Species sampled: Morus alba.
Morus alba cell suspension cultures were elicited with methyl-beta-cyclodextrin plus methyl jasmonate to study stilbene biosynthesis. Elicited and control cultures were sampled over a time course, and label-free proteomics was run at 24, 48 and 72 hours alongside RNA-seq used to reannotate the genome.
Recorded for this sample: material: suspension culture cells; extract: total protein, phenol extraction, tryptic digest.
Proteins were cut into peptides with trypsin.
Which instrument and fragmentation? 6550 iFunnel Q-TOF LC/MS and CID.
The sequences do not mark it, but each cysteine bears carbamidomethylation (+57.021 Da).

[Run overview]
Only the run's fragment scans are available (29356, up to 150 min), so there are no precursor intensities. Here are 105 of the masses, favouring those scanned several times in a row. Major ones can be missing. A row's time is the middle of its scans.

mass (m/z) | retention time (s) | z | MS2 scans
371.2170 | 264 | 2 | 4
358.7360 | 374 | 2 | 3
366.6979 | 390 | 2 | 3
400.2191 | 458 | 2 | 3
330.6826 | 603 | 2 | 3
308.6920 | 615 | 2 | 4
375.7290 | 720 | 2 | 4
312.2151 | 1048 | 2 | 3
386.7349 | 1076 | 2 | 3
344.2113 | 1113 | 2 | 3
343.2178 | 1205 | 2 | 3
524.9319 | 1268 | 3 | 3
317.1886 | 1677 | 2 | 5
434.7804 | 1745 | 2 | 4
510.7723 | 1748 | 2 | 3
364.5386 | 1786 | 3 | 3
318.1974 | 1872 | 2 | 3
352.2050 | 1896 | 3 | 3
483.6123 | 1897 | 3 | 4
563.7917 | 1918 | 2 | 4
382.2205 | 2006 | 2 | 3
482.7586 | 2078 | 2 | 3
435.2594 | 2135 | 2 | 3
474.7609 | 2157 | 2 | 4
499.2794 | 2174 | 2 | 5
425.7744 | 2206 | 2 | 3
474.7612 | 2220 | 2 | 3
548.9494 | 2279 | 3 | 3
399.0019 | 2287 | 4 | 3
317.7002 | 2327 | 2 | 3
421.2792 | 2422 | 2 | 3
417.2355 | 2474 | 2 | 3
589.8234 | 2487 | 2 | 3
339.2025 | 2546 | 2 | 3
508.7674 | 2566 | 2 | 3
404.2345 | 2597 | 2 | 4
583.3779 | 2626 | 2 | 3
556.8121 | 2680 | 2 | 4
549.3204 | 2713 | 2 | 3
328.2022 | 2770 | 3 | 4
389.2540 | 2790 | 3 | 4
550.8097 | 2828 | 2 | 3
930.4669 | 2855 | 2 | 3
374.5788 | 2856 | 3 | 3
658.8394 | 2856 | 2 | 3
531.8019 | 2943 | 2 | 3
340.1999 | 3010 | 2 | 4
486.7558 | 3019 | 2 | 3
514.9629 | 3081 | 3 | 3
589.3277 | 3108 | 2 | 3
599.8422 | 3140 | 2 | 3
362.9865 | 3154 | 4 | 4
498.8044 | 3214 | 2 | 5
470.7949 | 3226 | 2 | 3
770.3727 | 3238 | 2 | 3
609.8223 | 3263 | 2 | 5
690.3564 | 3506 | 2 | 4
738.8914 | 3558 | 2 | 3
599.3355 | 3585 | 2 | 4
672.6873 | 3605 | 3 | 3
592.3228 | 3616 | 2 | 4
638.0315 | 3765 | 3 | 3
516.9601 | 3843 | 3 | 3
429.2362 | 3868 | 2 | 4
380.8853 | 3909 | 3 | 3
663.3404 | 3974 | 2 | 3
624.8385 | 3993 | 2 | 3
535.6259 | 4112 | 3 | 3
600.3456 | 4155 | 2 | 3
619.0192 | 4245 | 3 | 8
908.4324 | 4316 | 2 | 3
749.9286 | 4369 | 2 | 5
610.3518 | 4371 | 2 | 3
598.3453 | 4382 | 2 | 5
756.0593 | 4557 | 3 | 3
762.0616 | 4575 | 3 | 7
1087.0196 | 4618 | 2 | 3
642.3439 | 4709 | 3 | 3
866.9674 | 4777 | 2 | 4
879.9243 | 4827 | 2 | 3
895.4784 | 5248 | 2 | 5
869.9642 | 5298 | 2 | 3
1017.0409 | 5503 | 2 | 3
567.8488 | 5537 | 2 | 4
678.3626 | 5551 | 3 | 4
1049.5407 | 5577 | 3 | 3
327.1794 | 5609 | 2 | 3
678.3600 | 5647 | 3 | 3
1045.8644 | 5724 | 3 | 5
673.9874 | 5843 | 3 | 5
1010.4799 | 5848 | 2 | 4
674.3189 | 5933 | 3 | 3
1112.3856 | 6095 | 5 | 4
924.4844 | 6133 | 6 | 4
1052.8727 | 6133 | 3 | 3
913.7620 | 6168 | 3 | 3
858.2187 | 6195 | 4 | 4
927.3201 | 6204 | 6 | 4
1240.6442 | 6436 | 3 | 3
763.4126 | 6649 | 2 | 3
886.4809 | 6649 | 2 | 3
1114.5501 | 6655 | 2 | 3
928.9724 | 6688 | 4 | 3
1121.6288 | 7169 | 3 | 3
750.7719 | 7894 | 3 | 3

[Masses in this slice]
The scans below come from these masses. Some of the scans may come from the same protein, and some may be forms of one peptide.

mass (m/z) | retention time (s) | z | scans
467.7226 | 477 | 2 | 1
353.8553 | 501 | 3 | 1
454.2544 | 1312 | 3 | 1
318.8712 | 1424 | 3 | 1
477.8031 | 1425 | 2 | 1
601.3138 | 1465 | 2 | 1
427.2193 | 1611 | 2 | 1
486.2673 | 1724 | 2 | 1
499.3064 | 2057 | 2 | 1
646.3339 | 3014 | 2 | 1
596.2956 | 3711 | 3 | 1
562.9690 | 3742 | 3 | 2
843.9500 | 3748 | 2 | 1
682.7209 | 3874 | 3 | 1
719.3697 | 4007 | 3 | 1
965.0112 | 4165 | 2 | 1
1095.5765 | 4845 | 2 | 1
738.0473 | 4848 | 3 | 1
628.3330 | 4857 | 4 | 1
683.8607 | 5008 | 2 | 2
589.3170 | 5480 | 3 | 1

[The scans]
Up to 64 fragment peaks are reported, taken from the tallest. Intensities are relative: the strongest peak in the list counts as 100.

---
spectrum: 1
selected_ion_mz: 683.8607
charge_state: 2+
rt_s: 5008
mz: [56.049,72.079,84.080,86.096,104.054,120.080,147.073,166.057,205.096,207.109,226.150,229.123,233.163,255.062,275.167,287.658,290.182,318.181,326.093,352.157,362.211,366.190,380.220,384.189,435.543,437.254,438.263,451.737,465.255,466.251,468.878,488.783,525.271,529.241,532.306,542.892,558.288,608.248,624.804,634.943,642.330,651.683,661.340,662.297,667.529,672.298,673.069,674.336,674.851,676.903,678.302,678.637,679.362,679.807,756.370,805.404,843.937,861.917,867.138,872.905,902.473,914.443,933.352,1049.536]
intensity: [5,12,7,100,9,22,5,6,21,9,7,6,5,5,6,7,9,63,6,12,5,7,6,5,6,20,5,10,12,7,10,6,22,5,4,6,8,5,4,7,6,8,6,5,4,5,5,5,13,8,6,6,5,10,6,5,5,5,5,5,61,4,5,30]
First choice: FGIFPSWGLSQK
How sure: highly likely, 90%
What each peak is:
84.080 imm. K-NH3
86.096 imm. L/I
120.080 imm. F
205.096 b2
275.167 y2
290.182 a3
318.181 b3
451.737 y8++
525.271 y9++
532.306 y5
674.851 parent-H2O++
902.473 y8
1049.536 y9

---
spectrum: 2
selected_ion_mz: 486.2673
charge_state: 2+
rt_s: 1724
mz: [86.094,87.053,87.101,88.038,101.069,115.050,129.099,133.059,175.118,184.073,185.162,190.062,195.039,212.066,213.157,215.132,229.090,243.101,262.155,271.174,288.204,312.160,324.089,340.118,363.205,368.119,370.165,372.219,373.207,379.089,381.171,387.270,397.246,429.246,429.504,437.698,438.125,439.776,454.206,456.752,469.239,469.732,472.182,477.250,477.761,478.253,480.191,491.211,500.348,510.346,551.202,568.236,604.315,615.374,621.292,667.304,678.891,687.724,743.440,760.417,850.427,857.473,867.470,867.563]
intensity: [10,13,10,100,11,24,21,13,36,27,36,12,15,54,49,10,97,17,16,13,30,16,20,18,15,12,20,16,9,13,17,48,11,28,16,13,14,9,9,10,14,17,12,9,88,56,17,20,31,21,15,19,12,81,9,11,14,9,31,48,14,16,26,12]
First choice: NNQDLVLR
How sure: almost certain, 99%
What each peak is:
86.094 imm. L/I
87.053 a1
88.038 imm. D
101.069 imm. Q
175.118 y1
185.162 int. LV-CO
212.066 b2-NH3
213.157 int. LV
229.090 b2
271.174 y2-NH3
288.204 y2
340.118 b3-NH3
372.219 y6++
387.270 y3
429.246 y7++
472.182 b4
477.250 parent-H2O++
477.761 parent-NH3++
500.348 y4
568.236 b5-NH3
615.374 y5
667.304 b6-NH3
743.440 y6
857.473 y7

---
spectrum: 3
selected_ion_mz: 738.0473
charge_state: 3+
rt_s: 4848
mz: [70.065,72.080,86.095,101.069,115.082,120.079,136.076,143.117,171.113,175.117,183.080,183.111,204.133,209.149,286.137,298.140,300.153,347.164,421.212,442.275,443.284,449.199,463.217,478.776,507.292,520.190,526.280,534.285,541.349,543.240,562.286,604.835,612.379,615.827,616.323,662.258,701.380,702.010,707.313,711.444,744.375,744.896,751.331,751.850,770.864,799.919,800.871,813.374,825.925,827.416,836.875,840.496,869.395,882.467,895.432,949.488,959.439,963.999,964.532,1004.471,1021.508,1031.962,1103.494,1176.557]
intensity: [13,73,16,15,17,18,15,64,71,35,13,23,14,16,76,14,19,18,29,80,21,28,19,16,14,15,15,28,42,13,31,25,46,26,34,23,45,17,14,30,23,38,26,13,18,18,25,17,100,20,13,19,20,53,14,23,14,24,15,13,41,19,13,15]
First choice: AVDYLYSGIPEAAEVAVPVAR and a sodium ion in place of a proton (+21.982 Da), position not fixed by the fragments
How sure: highly likely, 90%
What each peak is:
70.065 imm. P
72.080 imm. V
86.095 imm. L/I
136.076 imm. Y
143.117 a2
171.113 b2
175.117 y1
286.137 b3
300.153 int. AEV
442.275 y4
449.199 b4
541.349 y5
562.286 b5
612.379 y6
615.827 y12++
616.323 y12++ 13C
711.444 y7
825.925 y16++
840.496 y8
869.395 b8
882.467 y17++
963.999 y18++
1021.508 y19++

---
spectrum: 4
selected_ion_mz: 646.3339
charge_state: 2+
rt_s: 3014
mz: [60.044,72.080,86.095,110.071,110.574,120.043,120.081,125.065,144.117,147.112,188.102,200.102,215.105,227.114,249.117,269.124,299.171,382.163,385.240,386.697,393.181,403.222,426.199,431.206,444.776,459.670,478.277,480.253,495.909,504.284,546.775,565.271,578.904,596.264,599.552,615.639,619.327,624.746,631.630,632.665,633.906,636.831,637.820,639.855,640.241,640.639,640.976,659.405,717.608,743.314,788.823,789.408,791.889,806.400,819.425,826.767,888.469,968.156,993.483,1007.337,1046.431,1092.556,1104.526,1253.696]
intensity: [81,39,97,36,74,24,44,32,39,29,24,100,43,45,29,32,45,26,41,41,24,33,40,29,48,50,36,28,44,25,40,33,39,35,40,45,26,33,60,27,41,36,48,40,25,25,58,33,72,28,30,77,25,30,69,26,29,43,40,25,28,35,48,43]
First choice: no peptide assigned

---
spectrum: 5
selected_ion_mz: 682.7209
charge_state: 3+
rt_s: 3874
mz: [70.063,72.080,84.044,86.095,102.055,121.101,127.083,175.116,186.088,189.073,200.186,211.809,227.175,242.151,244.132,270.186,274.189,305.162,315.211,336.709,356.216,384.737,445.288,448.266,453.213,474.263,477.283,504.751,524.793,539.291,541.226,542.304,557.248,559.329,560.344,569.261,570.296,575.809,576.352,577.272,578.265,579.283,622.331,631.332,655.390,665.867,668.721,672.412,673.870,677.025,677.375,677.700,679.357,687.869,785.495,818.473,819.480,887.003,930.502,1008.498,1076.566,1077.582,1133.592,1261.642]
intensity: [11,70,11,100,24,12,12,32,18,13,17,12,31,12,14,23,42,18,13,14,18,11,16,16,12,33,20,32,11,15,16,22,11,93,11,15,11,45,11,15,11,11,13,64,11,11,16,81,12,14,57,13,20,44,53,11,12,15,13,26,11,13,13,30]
First choice: LGVVNHVVEEGQLLNK[Carbamyl]VR
How sure: highly likely, 90%
What each peak is:
72.080 imm. V
84.044 imm. E-H2O
86.095 imm. L/I
102.055 imm. E
175.116 y1
186.088 int. GQ
227.175 int. LL
242.151 int. QL
270.186 b3
274.189 y2
336.709 y5++
384.737 y6-NH3++
445.288 y3
474.263 b9++
477.283 y8-NH3++
542.304 y4-NH3
559.329 y4
622.331 b12-H2O++
631.332 b12++
655.390 y5-NH3
672.412 y5
679.357 b13-NH3++
687.869 b13++
785.495 y6
818.473 b8
887.003 b16++
930.502 b9-NH3
1076.566 b10
1133.592 b11
1261.642 b12

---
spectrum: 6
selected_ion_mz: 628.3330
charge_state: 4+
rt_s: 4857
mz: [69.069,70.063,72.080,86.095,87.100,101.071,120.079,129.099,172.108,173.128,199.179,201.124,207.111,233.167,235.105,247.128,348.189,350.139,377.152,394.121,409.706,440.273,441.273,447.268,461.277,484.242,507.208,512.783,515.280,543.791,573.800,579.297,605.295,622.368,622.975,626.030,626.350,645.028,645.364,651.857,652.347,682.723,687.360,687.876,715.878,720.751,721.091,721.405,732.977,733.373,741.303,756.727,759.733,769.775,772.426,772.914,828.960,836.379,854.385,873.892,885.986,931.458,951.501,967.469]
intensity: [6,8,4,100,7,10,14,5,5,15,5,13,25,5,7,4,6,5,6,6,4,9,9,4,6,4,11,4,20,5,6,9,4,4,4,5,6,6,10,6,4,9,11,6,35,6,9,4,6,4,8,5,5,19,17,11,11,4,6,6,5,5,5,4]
First choice: SFDYDLLIIGAGVGGHGAALHAVEK
How sure: highly likely, 90%
What each peak is:
72.080 imm. V
86.095 imm. L/I
87.100 imm. L/I 13C
120.079 imm. F
207.111 a2
235.105 b2
350.139 b3
394.121 int. DYD
507.208 int. DYDL
515.280 y17+++
573.800 y12++
651.857 y14++
687.360 y15++
715.878 y16++
741.303 b6
772.426 y17++
828.960 y18++
836.379 b7-H2O
854.385 b7
967.469 b8

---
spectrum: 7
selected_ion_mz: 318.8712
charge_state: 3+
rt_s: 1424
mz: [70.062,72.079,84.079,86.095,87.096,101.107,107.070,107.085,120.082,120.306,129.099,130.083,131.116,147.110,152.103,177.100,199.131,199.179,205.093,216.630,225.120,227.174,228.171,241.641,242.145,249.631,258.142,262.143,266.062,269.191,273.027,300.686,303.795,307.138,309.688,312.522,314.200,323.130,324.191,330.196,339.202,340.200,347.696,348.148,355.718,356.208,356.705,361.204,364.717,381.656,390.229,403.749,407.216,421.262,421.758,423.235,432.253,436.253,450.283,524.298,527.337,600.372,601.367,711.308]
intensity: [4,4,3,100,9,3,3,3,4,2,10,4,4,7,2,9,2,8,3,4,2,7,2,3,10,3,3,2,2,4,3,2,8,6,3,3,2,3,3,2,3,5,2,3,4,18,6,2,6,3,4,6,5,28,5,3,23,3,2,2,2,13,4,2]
First choice: LLQPIKDK
How sure: almost certain, 98%
What each peak is:
70.062 imm. P
84.079 imm. K-NH3
86.095 imm. L/I
101.107 imm. K
147.110 y1
199.179 a2
227.174 b2
262.143 y2
300.686 y5++
339.202 int. LQP
355.718 y6-H2O++
356.208 y6-NH3++
364.717 y6++
390.229 y3
421.262 y7++
600.372 y5

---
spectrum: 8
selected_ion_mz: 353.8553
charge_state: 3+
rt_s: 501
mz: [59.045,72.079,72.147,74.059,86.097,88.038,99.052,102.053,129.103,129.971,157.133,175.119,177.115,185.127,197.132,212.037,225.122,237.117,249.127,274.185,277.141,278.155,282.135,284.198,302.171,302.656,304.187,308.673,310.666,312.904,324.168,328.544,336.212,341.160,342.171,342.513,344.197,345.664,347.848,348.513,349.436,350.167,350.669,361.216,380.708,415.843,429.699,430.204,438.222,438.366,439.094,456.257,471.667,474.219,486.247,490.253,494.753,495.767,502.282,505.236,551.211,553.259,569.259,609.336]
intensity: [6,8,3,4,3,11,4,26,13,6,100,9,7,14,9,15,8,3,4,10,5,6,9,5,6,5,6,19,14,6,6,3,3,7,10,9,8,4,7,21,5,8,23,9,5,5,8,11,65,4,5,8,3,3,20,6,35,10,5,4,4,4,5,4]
First choice: ALDRNESVR
How sure: almost certain, 99%
What each peak is:
72.079 imm. V
86.097 imm. L/I
88.038 imm. D
102.053 imm. E
157.133 a2
175.119 y1
185.127 b2
237.117 y4-NH3++
274.185 y2
277.141 b5-NH3++
302.656 y5++
344.197 y3-NH3
347.848 parent-H2O+++
361.216 y3
380.708 y6++
429.699 y7-NH3++
438.222 y7++
456.257 b4
486.247 y8-NH3++
490.253 y4
494.753 y8++

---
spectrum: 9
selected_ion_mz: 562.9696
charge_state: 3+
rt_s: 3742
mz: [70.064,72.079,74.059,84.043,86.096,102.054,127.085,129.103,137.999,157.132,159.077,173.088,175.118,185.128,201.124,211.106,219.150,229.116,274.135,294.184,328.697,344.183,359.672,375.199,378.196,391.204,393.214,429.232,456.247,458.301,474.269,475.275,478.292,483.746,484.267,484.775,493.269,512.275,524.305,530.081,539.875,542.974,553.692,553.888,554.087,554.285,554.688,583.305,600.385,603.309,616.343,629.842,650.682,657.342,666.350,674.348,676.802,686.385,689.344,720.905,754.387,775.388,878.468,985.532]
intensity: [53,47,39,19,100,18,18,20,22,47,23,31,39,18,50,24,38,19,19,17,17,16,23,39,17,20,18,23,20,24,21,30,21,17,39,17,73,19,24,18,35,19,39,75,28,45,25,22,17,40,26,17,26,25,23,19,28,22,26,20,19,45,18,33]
First choice: EVSLTATPLTAEVAER
How sure: almost certain, 99%
What each peak is:
70.064 imm. P
72.079 imm. V
74.059 imm. T
86.096 imm. L/I
102.054 a1
175.118 y1
201.124 a2
211.106 b2-H2O
229.116 b2
375.199 y3
429.232 b4
474.269 y4
484.267 y9-H2O++
493.269 y9++
512.275 b5-H2O
583.305 b6-H2O
603.309 y5
629.842 y12++
674.348 y6
686.385 y13++
775.388 y7
985.532 y9

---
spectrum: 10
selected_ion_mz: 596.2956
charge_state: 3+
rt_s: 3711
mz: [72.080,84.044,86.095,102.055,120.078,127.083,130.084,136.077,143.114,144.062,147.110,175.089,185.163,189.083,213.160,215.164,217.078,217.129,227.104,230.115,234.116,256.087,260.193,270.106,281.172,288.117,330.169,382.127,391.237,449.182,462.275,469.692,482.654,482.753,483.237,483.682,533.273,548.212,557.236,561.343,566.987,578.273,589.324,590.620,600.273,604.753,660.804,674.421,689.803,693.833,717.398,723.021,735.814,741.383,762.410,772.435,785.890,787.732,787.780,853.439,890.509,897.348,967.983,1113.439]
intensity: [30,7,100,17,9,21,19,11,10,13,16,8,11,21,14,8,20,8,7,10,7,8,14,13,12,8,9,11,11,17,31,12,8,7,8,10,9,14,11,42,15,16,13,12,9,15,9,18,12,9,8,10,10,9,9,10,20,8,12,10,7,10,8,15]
First choice: DTAIHEDDSEIVAMIK
How sure: highly likely, 90%
What each peak is:
72.080 imm. V
84.044 imm. E-H2O
86.095 imm. L/I
102.055 imm. E
130.084 y1-NH3
185.163 int. IV-CO
213.160 int. IV
217.078 b2
260.193 y2
270.106 b3-H2O
281.172 y5++
288.117 b3
391.237 y3
449.182 b8++
462.275 y4
548.212 b10-H2O++
561.343 y5
590.620 parent-NH3+++
604.753 b11-H2O++
674.421 y6
689.803 b13-H2O++
693.833 y12++
741.383 y13-H2O++
785.890 y14++
890.509 y8
897.348 b8
1113.439 b10

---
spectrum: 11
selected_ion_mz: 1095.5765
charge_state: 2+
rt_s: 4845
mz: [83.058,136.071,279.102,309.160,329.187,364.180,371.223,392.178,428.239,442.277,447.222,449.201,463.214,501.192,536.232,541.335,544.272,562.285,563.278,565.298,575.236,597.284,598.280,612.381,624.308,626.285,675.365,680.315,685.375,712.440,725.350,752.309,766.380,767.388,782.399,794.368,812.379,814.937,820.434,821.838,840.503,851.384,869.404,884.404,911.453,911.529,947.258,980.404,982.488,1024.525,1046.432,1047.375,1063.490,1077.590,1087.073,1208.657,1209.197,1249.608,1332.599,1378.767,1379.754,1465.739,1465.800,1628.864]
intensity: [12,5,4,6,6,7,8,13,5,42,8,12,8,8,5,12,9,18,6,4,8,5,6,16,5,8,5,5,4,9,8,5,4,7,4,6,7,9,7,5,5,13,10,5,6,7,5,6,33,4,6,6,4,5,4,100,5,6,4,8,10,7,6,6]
Relative to scan 3, the neutral mass is about 21.98 Da lighter. Shared peaks include that scan's b4, b5, b8, y4 and y6. Shifted by that mass, divided by the ion's charge: that scan's y16++ to 814.937.
First choice: AVDYLYSGIPEAAEVAVPVAR
How sure: almost certain, 99%
What each peak is:
442.277 y4
449.201 b4
544.272 b5-H2O
562.285 b5
597.284 int. PEAAEV
612.381 y6
725.350 b6
794.368 b7-H2O
812.379 b7
814.937 y16++
851.384 b8-H2O
869.404 b8
911.529 y9
982.488 b9
1208.657 y12
1378.767 y14
1465.800 y15
1628.864 y16

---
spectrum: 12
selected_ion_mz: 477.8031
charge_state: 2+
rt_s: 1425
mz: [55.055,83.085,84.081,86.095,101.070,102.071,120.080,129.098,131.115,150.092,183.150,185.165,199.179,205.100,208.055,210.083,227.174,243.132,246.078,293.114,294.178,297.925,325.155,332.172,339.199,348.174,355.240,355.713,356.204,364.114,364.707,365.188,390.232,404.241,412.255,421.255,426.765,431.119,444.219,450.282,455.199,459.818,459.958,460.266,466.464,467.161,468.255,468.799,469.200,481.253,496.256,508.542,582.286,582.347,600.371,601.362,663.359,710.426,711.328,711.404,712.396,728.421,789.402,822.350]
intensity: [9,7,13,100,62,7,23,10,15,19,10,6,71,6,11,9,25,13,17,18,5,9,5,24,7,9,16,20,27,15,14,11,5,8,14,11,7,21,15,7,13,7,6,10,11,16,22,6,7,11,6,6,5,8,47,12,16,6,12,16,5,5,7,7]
The same neutral mass as scan 7, in a different charge state and at about the same time. The peaks in common include that scan's b2, y3, y5 and y7++.
First choice: LLQPIKDK
How sure: highly likely, 90%
What each peak is:
84.081 imm. K-NH3
86.095 imm. L/I
101.070 imm. Q
199.179 a2
227.174 b2
339.199 int. LQP
355.240 b3
355.713 y6-H2O++
356.204 y6-NH3++
390.232 y3
412.255 y7-H2O++
421.255 y7++
468.799 parent-H2O++
582.347 y5-H2O
600.371 y5
710.426 y6-H2O
711.404 y6-NH3
728.421 y6

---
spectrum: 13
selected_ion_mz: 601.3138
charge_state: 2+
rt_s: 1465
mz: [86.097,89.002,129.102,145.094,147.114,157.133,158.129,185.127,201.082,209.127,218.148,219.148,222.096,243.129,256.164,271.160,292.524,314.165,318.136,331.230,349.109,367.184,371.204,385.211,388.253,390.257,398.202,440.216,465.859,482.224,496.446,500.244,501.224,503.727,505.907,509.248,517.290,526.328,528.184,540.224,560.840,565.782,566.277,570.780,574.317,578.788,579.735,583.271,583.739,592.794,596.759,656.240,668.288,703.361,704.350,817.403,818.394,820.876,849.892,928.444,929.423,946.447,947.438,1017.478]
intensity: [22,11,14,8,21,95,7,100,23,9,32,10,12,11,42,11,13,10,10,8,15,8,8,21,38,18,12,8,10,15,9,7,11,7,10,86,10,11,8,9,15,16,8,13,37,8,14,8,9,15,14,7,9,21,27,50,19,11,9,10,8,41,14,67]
First choice: ALAENEGEGLAK
How sure: highly likely, 90%
What each peak is:
86.097 imm. L/I
129.102 y1-H2O
147.114 y1
157.133 a2
185.127 b2
218.148 y2
256.164 b3
331.230 y3
385.211 b4
388.253 y4
482.224 b5-NH3
500.244 y10-H2O++
509.248 y10++
517.290 y5
565.782 y11++
574.317 y6
592.794 parent-NH3++
668.288 b7-NH3
703.361 y7
817.403 y8
928.444 y9-H2O
929.423 y9-NH3
946.447 y9
1017.478 y10

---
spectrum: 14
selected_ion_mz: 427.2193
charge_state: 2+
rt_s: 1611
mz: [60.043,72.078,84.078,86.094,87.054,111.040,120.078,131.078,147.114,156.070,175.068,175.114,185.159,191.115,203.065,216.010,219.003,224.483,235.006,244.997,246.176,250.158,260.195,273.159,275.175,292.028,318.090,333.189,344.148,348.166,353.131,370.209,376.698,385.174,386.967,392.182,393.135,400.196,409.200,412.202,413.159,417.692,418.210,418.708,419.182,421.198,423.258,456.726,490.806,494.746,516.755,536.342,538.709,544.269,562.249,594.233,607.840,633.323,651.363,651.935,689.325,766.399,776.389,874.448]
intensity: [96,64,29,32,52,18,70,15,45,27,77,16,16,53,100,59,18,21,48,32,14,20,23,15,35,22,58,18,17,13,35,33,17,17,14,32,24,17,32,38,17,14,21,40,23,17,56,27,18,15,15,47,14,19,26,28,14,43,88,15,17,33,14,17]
First choice: SDDIYLK
How sure: almost certain, 99%
What each peak is:
60.043 a1
86.094 imm. L/I
147.114 y1
175.068 a2
203.065 b2
260.195 y2
318.090 b3
392.182 int. DIY
413.159 b4-H2O
418.210 parent-H2O++
418.708 parent-NH3++
423.258 y3
536.342 y4
594.233 b5
651.363 y5
689.325 b6-H2O
766.399 y6

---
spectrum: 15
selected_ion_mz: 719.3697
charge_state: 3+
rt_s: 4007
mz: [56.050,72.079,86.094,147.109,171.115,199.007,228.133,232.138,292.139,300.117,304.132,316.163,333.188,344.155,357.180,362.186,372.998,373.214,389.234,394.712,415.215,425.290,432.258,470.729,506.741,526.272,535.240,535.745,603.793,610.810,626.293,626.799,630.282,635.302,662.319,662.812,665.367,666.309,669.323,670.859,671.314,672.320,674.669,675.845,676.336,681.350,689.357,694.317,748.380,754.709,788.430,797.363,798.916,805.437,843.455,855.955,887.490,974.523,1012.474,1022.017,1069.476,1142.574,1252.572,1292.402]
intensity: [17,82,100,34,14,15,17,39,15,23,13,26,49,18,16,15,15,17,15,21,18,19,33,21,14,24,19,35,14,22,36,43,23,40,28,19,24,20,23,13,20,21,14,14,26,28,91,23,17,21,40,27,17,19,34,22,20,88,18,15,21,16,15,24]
First choice: MMLAHAASAQGISVVEQVTGR
How sure: highly likely, 90%
What each peak is:
72.079 imm. V
86.094 imm. L/I
228.133 int. QV
232.138 y2
316.163 y3-NH3
333.188 y3
344.155 int. SAQG
394.712 y7++
415.215 int. SVVE
432.258 y4
506.741 b10++
535.240 b11++
626.293 b13-H2O++
626.799 b13-NH3++
635.302 b13++
672.320 y6-NH3
675.845 b14-H2O++
676.336 b14-NH3++
689.357 y6
788.430 y7
887.490 y8
974.523 y9
1012.474 b10
1069.476 b11
1252.572 b13-NH3

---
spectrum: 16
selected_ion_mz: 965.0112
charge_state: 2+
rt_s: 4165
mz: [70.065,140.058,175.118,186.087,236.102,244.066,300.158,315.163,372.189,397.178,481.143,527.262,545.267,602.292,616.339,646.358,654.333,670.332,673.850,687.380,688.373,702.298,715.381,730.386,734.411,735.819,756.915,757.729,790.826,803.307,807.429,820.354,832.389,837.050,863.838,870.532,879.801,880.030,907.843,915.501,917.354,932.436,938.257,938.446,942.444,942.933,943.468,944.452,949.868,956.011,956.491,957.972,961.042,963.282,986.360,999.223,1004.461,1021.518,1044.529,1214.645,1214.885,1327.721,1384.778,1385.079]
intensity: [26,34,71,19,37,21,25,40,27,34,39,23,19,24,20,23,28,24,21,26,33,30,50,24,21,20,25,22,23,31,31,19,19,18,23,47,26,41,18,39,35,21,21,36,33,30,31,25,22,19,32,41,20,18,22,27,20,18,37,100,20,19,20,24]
First choice: APFTQGLGLENINVATQR
How sure: almost certain, 99%
What each peak is:
70.065 imm. P
175.118 y1
527.262 b5-H2O
545.267 b5
602.292 b6
687.380 a7
688.373 y6
715.381 b7
756.915 y14++
807.429 y15++
915.501 y8
956.011 parent-H2O++
956.491 parent-NH3++
1044.529 y9
1214.645 y11
1327.721 y12
1384.778 y13

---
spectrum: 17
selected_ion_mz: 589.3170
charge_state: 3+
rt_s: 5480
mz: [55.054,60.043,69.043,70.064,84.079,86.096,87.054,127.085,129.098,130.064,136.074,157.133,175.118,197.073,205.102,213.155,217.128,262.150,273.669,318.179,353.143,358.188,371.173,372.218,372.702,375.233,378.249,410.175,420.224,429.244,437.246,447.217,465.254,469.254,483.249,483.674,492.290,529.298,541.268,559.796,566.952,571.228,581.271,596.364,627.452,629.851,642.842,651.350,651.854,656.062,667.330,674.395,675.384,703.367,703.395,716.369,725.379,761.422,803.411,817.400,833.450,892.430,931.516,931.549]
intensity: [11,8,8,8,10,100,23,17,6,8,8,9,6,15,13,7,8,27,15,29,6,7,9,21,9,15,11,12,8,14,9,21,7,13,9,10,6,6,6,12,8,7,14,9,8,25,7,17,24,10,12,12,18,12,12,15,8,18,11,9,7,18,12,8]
Relative to scan 1, this peptide measures about 399.22 Da heavier. The peaks in common include that scan's b3. Moved by the same mass, divided by the ion's charge: that scan's y2 to 674.395 (y5 here), y8++ to 651.350 (y11++ here).
First choice: FGIFPSWGLSQK[Carbamyl]LSR
How sure: highly likely, 90%
What each peak is:
70.064 imm. P
86.096 imm. L/I
175.118 y1
262.150 y2
273.669 y4++
318.179 b3
372.702 y6-NH3++
375.233 y3
429.244 y7-NH3++
642.842 y11-NH3++
651.350 y11++
651.854 y11++ 13C
674.395 y5
716.369 y12-NH3++
761.422 y6
817.400 b7-H2O
892.430 b8

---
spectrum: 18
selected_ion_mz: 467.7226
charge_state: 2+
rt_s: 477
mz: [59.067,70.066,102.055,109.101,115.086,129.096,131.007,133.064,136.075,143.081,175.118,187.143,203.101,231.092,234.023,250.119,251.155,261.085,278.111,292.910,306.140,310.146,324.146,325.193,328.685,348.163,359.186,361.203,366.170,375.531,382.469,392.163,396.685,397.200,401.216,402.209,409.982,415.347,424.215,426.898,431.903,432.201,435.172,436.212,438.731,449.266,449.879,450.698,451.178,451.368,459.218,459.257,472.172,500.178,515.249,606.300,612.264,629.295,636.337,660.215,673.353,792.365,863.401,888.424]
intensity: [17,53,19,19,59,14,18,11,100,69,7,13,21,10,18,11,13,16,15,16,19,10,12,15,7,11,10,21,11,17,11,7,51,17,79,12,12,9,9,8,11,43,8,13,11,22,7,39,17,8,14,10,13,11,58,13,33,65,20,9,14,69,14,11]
First choice: AAYNNPER
How sure: almost certain, 99%
What each peak is:
70.066 imm. P
102.055 imm. E
115.086 a2
136.075 imm. Y
143.081 b2
175.118 y1
250.119 int. YN-CO
278.111 int. YN
306.140 b3
396.685 y6++
401.216 y3
432.201 y7++
459.218 parent-NH3++
515.249 y4
612.264 y5-NH3
629.295 y5
792.365 y6
863.401 y7

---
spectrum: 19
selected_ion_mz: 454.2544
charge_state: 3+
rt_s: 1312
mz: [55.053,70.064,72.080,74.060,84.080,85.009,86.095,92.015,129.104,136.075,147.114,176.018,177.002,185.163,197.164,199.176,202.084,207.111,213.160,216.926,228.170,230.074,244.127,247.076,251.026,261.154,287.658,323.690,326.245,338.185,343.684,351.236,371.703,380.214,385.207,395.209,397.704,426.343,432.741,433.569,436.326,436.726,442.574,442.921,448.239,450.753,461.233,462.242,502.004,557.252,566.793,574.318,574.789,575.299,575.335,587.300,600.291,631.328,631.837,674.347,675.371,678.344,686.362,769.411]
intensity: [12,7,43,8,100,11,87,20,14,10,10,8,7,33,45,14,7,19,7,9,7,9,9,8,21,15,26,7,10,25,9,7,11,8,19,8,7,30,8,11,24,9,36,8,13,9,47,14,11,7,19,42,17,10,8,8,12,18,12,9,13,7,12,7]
First choice: VLKDETTLAENK
How sure: highly likely, 90%
What each peak is:
72.080 imm. V
74.060 y1++
84.080 imm. K-NH3
86.095 imm. L/I
147.114 y1
185.163 a2
213.160 b2
244.127 y2-NH3
261.154 y2
287.658 y5++
338.185 y6++
343.684 b6++
385.207 b7-H2O++
448.239 parent-H2O+++
450.753 b8++
461.233 y4
574.318 y5
574.789 y10++
631.328 y11++
675.371 y6
686.362 b6
769.411 b7-H2O

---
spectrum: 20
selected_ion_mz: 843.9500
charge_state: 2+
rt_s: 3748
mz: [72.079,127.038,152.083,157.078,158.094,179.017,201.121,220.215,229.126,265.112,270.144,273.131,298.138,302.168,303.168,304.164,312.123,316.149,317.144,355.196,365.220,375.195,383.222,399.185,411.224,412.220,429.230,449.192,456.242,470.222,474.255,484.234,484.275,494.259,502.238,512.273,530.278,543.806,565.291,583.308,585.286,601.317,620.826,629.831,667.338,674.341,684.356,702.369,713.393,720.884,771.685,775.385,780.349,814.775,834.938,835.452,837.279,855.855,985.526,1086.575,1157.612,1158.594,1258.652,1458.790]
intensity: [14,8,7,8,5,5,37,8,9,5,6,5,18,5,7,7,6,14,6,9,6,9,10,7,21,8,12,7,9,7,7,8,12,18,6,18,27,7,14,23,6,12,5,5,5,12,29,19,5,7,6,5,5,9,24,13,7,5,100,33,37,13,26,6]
Same neutral mass as scan 9, at another charge and at about the same time. Shared peaks include scan 9's b4, y3, y6, y7, y9 and y12++.
First choice: EVSLTATPLTAEVAER
How sure: almost certain, 99%
What each peak is:
72.079 imm. V
158.094 y1-NH3
201.121 a2
270.144 int. ATP
298.138 b3-H2O
302.168 int. SLT
304.164 y2
316.149 b3
375.195 y3
411.224 b4-H2O
429.230 b4
512.273 b5-H2O
530.278 b5
583.308 b6-H2O
585.286 y5-H2O
601.317 b6
620.826 y12-H2O++
629.831 y12++
674.341 y6
684.356 b7-H2O
702.369 b7
720.884 y14-H2O++
775.385 y7
834.938 parent-H2O++
985.526 y9
1086.575 y10
1157.612 y11
1258.652 y12
1458.790 y14

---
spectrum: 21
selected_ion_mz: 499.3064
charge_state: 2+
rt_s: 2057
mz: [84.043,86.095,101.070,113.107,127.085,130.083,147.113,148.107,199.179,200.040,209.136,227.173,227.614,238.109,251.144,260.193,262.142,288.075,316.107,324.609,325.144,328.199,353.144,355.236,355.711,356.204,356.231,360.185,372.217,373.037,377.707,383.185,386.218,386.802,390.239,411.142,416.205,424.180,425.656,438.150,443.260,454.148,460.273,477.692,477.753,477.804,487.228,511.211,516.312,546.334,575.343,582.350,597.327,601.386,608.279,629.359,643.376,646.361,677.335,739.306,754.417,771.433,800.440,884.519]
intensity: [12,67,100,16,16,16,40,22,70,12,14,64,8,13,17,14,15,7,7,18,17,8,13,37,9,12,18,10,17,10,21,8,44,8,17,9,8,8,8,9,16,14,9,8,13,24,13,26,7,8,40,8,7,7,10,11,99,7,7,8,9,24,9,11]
Relative to scan 7, the neutral mass is about 43.01 Da heavier. The peaks in common include that scan's b2, y1 and y2. Shifted by that mass, divided by the ion's charge: that scan's y5 to 643.376, y6++ to 386.218.
First choice: LLQPIK[Carbamyl]DK
How sure: more likely than not, 80%
What each peak is:
86.095 imm. L/I
101.070 imm. Q
147.113 y1
199.179 a2
227.173 b2
262.142 y2
355.236 b3
377.707 y6-NH3++
386.218 y6++
546.334 y4
643.376 y5
754.417 y6-NH3
771.433 y6
884.519 y7

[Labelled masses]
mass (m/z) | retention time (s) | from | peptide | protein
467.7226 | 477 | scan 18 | AAYNNPER | Ubiquitin receptor RAD23 (W9SKK2)
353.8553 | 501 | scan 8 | ALDRNESVR | 3-hydroxybutyryl-CoA dehydratase (W9SEF1)
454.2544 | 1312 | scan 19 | VLKDETTLAENK | Ubiquitin receptor RAD23 (W9SKK2)
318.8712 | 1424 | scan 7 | LLQPIKDK | L-ascorbate peroxidase (W9QYX9)
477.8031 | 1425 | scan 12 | LLQPIKDK | L-ascorbate peroxidase (W9QYX9)
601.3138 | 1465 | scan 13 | ALAENEGEGLAK | dihydrolipoyl dehydrogenase (W9QVW5)
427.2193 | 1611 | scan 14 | SDDIYLK | 60S ribosomal protein L18-2 (W9RVZ7)
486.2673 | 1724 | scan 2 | NNQDLVLR | 3-hydroxybutyryl-CoA dehydratase (W9SEF1)
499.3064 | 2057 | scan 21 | LLQPIK[Carbamyl]DK (uncertain) | L-ascorbate peroxidase (W9QYX9), if the peptide is right
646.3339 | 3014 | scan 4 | unlabelled | -
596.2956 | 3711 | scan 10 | DTAIHEDDSEIVAMIK | NifU-like protein 4 (W9QGE4)
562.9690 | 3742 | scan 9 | EVSLTATPLTAEVAER | 3-hydroxybutyryl-CoA dehydratase (W9SEF1)
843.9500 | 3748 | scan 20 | EVSLTATPLTAEVAER | 3-hydroxybutyryl-CoA dehydratase (W9SEF1)
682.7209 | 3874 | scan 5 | LGVVNHVVEEGQLLNK[Carbamyl]VR | 3-hydroxybutyryl-CoA dehydratase (W9SEF1)
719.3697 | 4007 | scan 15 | MMLAHAASAQGISVVEQVTGR | dihydrolipoyl dehydrogenase (W9QVW5)
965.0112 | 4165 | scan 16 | APFTQGLGLENINVATQR | dihydrolipoyl dehydrogenase (W9QVW5)
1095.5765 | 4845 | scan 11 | AVDYLYSGIPEAAEVAVPVAR | Ubiquitin receptor RAD23 (W9SKK2)
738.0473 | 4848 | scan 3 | AVDYLYSGIPEAAEVAVPVAR with a sodium ion in place of a proton (+21.982 Da); the site is not settled | Ubiquitin receptor RAD23 (W9SKK2)
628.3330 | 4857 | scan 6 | SFDYDLLIIGAGVGGHGAALHAVEK | dihydrolipoyl dehydrogenase (W9QVW5)
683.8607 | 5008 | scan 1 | FGIFPSWGLSQK | 3-hydroxybutyryl-CoA dehydratase (W9SEF1)
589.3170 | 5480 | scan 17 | FGIFPSWGLSQK[Carbamyl]LSR | 3-hydroxybutyryl-CoA dehydratase (W9SEF1)

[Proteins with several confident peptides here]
- Scans 1, 2, 5, 8, 9, 17 and 20: 6 peptides of 3-hydroxybutyryl-CoA dehydratase (L484_009258, W9SEF1, Morus notabilis). These scans cover residues 47-55, 138-152, 161-194 and 203-210 of its 265 residues.
- Scans 3, 11, 18 and 19: 3 peptides of Ubiquitin receptor RAD23 (L484_004410, W9SKK2, Morus notabilis). These scans cover residues 52-63 and 223-251 of its 421 residues.
- Scans 6, 13, 15 and 16: 4 peptides of dihydrolipoyl dehydrogenase (L484_007729, W9QVW5, Morus notabilis). These scans cover residues 81-105, 356-373, 405-425 and 478-489 of its 566 residues.